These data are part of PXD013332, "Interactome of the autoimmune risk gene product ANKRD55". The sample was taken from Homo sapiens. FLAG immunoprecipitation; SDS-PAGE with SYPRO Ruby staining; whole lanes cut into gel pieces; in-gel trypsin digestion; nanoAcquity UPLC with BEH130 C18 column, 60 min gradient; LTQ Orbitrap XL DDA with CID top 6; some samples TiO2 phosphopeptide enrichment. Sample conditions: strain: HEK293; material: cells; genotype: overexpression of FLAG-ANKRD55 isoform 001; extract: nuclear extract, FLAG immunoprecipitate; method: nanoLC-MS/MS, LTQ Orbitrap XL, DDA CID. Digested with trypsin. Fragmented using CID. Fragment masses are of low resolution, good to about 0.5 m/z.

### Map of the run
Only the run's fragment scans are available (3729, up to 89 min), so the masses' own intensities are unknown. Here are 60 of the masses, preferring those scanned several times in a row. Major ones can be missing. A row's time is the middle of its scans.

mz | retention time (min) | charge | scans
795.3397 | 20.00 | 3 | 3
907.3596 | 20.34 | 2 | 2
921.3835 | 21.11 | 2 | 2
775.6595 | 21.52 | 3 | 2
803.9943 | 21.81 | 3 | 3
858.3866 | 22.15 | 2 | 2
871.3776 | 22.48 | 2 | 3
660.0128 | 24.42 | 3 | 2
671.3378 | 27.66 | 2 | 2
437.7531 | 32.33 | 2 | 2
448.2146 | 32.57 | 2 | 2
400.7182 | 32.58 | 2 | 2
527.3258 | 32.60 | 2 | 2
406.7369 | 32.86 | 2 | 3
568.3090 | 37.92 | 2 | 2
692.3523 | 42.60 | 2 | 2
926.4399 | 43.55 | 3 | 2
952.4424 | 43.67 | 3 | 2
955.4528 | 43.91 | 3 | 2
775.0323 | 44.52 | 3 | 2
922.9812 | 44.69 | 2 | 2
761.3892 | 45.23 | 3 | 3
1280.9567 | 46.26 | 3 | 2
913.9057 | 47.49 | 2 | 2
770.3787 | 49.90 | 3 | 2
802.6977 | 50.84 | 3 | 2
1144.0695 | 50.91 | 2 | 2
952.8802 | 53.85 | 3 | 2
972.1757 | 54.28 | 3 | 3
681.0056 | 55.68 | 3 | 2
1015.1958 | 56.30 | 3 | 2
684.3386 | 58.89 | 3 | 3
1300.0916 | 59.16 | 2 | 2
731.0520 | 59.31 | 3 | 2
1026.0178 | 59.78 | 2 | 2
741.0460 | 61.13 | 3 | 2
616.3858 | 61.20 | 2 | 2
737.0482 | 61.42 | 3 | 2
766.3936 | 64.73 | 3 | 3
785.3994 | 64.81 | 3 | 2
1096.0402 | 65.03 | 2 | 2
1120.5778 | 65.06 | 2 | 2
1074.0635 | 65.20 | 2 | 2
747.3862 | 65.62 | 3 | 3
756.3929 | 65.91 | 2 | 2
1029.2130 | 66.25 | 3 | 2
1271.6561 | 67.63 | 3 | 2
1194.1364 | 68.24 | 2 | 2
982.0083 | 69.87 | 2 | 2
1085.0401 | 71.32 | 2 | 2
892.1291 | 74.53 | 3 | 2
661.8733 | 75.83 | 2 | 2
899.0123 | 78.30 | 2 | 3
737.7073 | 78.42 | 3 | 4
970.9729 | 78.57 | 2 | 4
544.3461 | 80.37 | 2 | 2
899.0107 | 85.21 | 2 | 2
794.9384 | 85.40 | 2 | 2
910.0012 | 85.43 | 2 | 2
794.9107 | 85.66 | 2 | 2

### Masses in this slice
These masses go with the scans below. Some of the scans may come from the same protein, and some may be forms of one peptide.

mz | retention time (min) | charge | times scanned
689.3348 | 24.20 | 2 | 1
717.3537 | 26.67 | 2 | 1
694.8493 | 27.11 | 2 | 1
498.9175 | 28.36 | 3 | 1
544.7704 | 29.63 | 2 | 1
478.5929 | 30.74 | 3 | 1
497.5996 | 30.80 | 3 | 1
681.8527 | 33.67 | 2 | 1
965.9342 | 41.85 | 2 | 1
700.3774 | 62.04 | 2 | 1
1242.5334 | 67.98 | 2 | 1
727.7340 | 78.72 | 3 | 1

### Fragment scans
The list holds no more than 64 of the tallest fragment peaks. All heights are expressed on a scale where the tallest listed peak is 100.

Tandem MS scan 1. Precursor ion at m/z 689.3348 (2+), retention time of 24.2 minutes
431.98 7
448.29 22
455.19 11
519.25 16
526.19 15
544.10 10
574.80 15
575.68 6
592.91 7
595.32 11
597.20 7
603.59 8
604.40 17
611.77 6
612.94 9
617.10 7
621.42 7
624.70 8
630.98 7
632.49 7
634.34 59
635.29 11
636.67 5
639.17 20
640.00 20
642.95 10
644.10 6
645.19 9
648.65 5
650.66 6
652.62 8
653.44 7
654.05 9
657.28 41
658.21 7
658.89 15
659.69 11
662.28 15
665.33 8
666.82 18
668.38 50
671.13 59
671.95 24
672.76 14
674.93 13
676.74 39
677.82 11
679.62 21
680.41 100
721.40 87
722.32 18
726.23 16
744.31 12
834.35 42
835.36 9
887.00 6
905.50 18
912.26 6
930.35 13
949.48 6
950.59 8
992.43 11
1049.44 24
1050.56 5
Interpretation: VASAGSAISN[Deamidated]ASGER 99%
From: E3 ubiquitin-protein ligase MIB1 (MIB1, Q86YT6)
Ion assignments: 680.41 (precursor-H2O 2+), 721.40 (y7), 634.34 (y6), 834.35 (y8), 657.28 (b8), 1049.44 (y11), 448.29 (y4), 905.50 (y9), 722.32 (y7 isotope), 604.40 (y13 2+), 519.25 (y5), 526.19 (b7-H2O), 930.35 (b11), 744.31 (b9), 992.43 (y10), 635.29 (y6 isotope), 455.19 (b6-H2O), 544.10 (b7), 835.36 (y8 isotope), 658.21 (b8 isotope), 1050.56 (y11 isotope)

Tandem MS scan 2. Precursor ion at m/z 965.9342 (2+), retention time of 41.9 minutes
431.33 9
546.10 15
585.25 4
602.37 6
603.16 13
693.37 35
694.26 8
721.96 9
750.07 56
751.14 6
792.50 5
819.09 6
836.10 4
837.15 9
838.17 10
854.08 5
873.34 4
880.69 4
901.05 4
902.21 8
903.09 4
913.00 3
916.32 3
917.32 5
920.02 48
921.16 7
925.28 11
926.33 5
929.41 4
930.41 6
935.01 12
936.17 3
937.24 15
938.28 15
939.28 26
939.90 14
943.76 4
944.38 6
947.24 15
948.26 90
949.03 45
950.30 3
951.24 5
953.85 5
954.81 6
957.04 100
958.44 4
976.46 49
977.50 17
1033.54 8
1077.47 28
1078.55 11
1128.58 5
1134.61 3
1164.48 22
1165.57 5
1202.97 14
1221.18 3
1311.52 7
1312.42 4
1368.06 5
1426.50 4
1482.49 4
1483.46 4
Interpretation: [Carbamidomethyl]-QATM[Oxidation]DFSTPSVFDQQR 65% / something else 35%
From: Ankyrin repeat domain-containing protein 55 (ANKRD55, Q3KP44), if the peptide is right
Ion assignments: 957.04 (precursor-H2O 2+), 750.07 (b6-NH3), 976.46 (y8), 693.37 (y5), 1077.47 (y9), 1164.48 (y10), 977.50 (y8 isotope), 937.24 (b8-H2O), 546.10 (y4), 603.16 (b5-NH3), 1078.55 (y9 isotope), 838.17 (y14 2+), 837.15 (b7-NH3), 431.33 (y3), 694.26 (y5 isotope), 1311.52 (y11), 602.37 (b5-H2O), 751.14 (b6-NH3 isotope), 1165.57 (y10 isotope), 792.50 (y6), 958.44 (y8-H2O), 1483.46 (b13-NH3), 1312.42 (y11 isotope), 1482.49 (b13-H2O), 873.34 (y15 2+), 1426.50 (y12)

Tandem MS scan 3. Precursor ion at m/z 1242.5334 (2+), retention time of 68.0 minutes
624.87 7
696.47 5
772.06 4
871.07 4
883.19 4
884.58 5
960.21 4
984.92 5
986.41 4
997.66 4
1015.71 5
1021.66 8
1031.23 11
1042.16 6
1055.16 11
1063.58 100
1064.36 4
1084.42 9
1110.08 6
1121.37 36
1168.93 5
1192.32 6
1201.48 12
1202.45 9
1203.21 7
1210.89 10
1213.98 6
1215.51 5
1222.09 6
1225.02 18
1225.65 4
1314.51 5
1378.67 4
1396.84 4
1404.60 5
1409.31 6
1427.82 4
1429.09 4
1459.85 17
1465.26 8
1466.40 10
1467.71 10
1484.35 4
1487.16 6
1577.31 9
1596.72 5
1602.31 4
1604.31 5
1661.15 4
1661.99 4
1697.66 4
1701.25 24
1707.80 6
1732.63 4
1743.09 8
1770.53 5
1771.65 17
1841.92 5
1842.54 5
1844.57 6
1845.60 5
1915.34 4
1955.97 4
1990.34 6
Interpretation: EDDPGEAASM[Oxidation]SM[Oxidation]FSDFLQSFLK 90%
From: Nuclear pore complex protein Nup107 (NUP107, P57740)
Ion assignments: 1084.42 (y9), 1844.57 (b17-H2O), 1841.92 (y16), 1845.60 (b17-H2O isotope), 1378.67 (y11), 997.66 (y8)

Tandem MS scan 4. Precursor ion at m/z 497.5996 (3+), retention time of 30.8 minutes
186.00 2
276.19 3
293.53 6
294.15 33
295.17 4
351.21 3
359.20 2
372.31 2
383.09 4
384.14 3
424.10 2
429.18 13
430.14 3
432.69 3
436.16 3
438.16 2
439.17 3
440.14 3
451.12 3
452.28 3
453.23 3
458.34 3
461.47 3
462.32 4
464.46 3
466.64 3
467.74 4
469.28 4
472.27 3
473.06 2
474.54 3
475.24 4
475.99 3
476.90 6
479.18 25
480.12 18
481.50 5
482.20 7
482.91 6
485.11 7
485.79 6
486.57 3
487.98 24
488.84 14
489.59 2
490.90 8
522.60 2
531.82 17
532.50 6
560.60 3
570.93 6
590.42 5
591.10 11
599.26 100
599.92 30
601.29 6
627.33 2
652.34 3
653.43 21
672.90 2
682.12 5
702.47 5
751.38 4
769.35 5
Interpretation: [Carbamidomethyl]-KGADPTLVDKDFK 65% / something else 35%
From: Ankyrin repeat domain-containing protein 55 (ANKRD55, Q3KP44), if the peptide is right
Ion assignments: 599.26 (b11 2+), 294.15 (y2), 653.43 (y12 2+), 531.82 (y9 2+), 429.18 (b4), 591.10 (b11-NH3 2+), 751.38 (y6), 652.34 (y5), 430.14 (b4 isotope), 627.33 (b6)

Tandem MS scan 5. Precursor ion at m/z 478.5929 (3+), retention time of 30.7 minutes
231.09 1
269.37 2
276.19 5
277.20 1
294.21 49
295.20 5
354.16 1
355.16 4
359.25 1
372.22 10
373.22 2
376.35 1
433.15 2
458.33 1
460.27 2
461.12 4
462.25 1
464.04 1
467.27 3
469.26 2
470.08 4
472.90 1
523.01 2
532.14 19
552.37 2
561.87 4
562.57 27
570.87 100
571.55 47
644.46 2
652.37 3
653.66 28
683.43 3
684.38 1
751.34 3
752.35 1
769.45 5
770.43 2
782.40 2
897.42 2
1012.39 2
Interpretation: KGADPTLVDKDFK 99%
From: Ankyrin repeat domain-containing protein 55 (ANKRD55, Q3KP44)
Ion assignments: 570.87 (b11 2+), 294.21 (y2), 653.66 (y12 2+), 562.57 (b11-NH3 2+), 532.14 (y9 2+), 372.22 (b4), 276.19 (y2-H2O), 561.87 (b11-H2O 2+), 683.43 (b7), 652.37 (y5), 751.34 (y6), 269.37 (y4 2+), 373.22 (b4 isotope), 684.38 (b7 isotope), 752.35 (y6 isotope)

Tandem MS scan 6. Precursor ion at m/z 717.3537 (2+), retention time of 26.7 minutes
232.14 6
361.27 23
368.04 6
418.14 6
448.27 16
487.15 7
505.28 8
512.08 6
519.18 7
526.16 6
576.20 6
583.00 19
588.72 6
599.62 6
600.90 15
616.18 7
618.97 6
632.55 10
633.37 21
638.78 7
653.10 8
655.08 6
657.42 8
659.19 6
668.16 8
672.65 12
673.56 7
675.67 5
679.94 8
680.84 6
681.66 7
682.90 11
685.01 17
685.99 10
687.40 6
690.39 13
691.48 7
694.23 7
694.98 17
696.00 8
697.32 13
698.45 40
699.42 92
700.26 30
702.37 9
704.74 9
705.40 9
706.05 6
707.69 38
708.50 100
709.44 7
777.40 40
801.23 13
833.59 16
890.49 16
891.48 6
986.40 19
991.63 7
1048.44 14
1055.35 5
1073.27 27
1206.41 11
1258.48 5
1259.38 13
Interpretation: no confident match

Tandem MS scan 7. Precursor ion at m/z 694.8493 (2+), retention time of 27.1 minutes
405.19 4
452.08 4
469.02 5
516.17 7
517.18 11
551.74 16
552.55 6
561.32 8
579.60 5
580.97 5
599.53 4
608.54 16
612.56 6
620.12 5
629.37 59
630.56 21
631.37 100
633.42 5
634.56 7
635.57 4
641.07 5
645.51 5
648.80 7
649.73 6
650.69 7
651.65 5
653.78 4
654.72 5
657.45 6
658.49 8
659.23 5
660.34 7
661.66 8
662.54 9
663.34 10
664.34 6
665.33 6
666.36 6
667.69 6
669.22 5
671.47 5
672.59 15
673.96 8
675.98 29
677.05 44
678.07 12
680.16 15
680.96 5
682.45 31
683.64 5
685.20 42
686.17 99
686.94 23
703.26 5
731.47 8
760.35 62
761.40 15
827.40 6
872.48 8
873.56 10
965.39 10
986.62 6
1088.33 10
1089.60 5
Interpretation: no confident match

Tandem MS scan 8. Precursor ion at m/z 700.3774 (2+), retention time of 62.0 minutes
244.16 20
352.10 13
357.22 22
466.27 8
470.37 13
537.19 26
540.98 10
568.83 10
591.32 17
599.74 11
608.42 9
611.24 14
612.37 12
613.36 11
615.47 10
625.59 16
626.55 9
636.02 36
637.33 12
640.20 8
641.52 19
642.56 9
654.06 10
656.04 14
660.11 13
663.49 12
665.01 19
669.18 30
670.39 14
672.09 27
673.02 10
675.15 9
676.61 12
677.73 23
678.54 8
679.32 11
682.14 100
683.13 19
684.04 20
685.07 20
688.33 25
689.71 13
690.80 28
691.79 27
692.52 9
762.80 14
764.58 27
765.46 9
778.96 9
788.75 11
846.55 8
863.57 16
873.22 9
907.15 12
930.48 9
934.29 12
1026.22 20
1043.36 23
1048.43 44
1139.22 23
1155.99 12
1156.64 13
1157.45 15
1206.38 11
Interpretation: [Carbamidomethyl]-FM[Oxidation]NAVFFLLPK 90%
From: DNA-dependent protein kinase catalytic subunit (PRKDC, P78527)
Ion assignments: 1048.43 (y9), 636.02 (b5), 764.58 (y6), 537.19 (b4), 1043.36 (b8), 357.22 (y3), 244.16 (y2), 863.57 (y7), 352.10 (b2), 470.37 (y4), 1156.64 (b9), 765.46 (y6 isotope), 930.48 (b7), 466.27 (b3)

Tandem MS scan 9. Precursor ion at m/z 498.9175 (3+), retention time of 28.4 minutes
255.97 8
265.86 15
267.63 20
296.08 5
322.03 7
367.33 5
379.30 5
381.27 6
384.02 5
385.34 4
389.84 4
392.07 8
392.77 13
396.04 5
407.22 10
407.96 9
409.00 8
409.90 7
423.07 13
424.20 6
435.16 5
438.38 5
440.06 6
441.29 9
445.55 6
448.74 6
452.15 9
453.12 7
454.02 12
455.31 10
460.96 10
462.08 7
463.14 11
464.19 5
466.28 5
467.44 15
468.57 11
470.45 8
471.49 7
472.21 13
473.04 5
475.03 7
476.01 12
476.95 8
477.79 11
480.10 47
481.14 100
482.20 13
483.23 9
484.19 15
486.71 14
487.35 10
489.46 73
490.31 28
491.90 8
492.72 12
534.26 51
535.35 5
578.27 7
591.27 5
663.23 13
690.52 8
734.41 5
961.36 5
Interpretation: [Carbamidomethyl]-LPLHAATAEPDM[Oxidation]R 40% / something else 60%
From: Ankyrin repeat domain-containing protein 55 (ANKRD55, Q3KP44), if the peptide is right
Ion assignments: 481.14 (b9 2+), 489.46 (y9 2+), 534.26 (y4), 267.63 (y4 2+), 663.23 (y5), 472.21 (b9-H2O 2+), 454.02 (y8 2+), 407.96 (b8-H2O 2+), 961.36 (b9), 734.41 (y6), 535.35 (y4 isotope)

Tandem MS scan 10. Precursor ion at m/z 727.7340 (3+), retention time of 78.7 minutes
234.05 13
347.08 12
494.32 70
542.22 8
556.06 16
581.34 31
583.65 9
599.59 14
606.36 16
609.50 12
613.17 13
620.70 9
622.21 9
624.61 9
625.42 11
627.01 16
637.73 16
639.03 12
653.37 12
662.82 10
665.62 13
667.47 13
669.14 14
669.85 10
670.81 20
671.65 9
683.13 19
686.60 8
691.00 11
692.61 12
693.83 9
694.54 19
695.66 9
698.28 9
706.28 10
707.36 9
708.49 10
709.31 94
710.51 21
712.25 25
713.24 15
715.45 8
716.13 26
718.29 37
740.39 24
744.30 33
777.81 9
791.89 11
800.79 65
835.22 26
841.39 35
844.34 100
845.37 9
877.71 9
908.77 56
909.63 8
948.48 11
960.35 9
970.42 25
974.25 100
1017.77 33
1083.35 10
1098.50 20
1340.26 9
Interpretation: LQSVQALTEIQEFISFISK 99%
From: DNA-dependent protein kinase catalytic subunit (PRKDC, P78527)
Ion assignments: 974.25 (b17 2+), 844.34 (b15 2+), 494.32 (y4), 800.79 (b14 2+), 908.77 (b16-H2O 2+), 841.39 (y7 or b8), 744.30 (b13 2+), 1017.77 (b18 2+), 581.34 (y5), 970.42 (y8 or b9), 740.39 (b7), 1098.50 (y9), 670.81 (y11 2+ or b12 2+), 606.36 (y10 2+ or b11 2+), 234.05 (y2), 347.08 (y3), 791.89 (b14-H2O 2+), 777.81 (y13 2+), 877.71 (y15 2+), 542.22 (b10 2+)

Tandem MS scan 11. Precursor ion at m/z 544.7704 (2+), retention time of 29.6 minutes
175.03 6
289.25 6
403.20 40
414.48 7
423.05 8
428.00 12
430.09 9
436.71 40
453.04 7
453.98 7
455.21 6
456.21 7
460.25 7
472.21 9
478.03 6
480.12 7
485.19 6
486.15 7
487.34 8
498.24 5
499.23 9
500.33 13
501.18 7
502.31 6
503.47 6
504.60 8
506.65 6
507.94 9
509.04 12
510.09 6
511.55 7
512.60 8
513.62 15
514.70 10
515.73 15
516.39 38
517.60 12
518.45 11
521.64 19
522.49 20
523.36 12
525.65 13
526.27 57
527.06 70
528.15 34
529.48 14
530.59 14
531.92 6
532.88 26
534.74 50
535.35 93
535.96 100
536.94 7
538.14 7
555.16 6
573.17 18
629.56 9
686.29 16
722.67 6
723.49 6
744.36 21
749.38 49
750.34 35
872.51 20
Interpretation: SEQDLLNNR 99%
From: Ankyrin repeat domain-containing protein 55 (ANKRD55, Q3KP44)
Ion assignments: 535.96 (precursor-H2O 2+), 436.71 (y7 2+), 403.20 (y3), 516.39 (y4), 744.36 (y6), 872.51 (y7), 573.17 (b5), 686.29 (b6), 499.23 (y4-NH3), 460.25 (b4), 175.03 (y1), 555.16 (b5-H2O), 289.25 (y2), 498.24 (y4-H2O)

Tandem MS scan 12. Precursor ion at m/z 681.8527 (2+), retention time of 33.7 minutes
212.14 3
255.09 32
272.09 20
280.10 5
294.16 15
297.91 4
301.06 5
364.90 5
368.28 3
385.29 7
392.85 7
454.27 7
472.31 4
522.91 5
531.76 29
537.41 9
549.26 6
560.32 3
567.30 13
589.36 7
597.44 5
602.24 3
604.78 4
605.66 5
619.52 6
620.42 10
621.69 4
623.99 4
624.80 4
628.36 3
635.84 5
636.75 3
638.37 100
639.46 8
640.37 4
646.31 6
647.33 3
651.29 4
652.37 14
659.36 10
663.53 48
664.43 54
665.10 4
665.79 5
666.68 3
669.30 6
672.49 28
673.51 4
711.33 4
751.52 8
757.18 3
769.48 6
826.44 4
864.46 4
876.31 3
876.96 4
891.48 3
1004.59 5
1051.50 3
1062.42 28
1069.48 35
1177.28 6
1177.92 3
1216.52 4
Compared with scan 5, the neutral mass is about 71.07 Da lighter. Shared peaks include scan 5's y2, y5, y6 and y9 2+. Shifted by that mass: scan 5's b4 to 301.06 (b3 here).
Interpretation: [Carbamidomethyl]-GADPTLVDKDFK 80% / something else 20%
From: Ankyrin repeat domain-containing protein 55 (ANKRD55, Q3KP44), if the peptide is right
Ion assignments: 1069.48 (b10), 531.76 (y9 2+), 1062.42 (y9), 294.16 (y2), 652.37 (y5), 537.41 (y4), 751.52 (y6), 589.36 (y10 2+), 301.06 (b3), 1216.52 (b11), 864.46 (y7), 826.44 (b8), 711.33 (b7), 1051.50 (b10-H2O)

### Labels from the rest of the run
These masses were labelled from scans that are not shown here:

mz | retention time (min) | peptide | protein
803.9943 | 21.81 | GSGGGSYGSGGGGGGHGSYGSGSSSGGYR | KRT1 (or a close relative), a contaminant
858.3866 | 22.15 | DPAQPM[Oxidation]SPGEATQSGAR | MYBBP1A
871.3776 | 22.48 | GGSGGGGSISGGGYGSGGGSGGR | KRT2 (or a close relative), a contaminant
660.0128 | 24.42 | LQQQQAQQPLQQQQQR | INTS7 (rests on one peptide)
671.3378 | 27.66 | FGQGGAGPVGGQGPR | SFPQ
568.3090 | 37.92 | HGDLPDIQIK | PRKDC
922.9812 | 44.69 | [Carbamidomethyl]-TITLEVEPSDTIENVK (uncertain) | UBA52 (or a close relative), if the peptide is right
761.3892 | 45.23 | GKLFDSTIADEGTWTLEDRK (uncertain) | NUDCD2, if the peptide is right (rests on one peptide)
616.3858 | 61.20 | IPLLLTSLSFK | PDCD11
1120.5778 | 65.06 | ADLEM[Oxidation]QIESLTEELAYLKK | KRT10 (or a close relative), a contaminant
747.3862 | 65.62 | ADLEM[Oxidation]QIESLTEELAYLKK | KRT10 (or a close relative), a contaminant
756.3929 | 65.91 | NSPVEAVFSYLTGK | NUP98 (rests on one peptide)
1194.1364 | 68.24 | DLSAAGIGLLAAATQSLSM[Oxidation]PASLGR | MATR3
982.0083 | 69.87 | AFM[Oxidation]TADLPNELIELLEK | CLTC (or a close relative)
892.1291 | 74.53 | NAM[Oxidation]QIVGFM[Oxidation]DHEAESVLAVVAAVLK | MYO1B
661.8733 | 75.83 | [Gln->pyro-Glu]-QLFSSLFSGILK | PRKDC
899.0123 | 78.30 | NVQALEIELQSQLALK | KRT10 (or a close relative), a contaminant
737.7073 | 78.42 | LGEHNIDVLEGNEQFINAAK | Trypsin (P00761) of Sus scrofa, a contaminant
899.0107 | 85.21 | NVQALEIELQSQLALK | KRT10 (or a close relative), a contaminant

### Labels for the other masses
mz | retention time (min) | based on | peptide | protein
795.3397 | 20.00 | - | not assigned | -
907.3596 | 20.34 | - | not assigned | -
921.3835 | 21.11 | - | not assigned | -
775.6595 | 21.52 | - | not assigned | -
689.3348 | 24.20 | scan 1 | VASAGSAISN[Deamidated]ASGER | MIB1
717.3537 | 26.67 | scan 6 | not assigned | -
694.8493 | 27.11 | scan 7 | not assigned | -
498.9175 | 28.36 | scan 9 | [Carbamidomethyl]-LPLHAATAEPDM[Oxidation]R (only a guess) | ANKRD55, if the peptide is right
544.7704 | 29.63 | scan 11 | SEQDLLNNR | ANKRD55
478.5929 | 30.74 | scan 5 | KGADPTLVDKDFK | ANKRD55
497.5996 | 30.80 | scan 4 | [Carbamidomethyl]-KGADPTLVDKDFK (uncertain) | ANKRD55, if the peptide is right
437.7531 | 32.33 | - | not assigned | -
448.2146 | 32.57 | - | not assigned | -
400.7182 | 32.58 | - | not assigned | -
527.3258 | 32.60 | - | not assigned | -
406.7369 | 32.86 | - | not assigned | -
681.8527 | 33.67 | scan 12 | [Carbamidomethyl]-GADPTLVDKDFK (uncertain) | ANKRD55, if the peptide is right
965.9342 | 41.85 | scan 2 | [Carbamidomethyl]-QATM[Oxidation]DFSTPSVFDQQR (uncertain) | ANKRD55, if the peptide is right
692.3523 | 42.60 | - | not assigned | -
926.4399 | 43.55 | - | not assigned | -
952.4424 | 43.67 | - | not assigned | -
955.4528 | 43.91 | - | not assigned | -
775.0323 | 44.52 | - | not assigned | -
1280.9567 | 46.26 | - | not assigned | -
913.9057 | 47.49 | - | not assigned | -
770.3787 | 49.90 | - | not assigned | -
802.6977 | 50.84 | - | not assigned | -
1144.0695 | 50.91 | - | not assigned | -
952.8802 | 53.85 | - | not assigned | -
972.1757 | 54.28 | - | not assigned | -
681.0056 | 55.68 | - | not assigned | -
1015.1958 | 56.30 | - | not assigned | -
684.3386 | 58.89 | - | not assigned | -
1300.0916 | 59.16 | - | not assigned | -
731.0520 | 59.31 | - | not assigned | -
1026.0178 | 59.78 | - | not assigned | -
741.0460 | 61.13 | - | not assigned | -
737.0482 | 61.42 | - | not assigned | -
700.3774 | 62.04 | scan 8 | [Carbamidomethyl]-FM[Oxidation]NAVFFLLPK | PRKDC
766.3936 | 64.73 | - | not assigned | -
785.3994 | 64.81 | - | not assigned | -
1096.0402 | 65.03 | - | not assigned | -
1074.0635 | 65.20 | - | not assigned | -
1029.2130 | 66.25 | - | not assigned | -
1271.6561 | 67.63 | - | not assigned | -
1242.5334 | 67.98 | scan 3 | EDDPGEAASM[Oxidation]SM[Oxidation]FSDFLQSFLK | NUP107
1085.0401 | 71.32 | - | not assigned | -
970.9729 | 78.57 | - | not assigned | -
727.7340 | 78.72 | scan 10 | LQSVQALTEIQEFISFISK | PRKDC
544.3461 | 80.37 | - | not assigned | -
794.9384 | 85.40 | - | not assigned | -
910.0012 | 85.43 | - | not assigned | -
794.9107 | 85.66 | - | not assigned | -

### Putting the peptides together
- Scans 5 and 11: 2 peptides of Ankyrin repeat domain-containing protein 55 (ANKRD55, Q3KP44). These scans cover residues 184-196 and 475-483 of its 614 residues. Scans 2, 4, 9 and 12 may belong here too.
- Scans 8 and 10: 2 peptides of DNA-dependent protein kinase catalytic subunit (PRKDC, P78527). These scans cover residues 2378-2388 and 3129-3147 of its 4128 residues.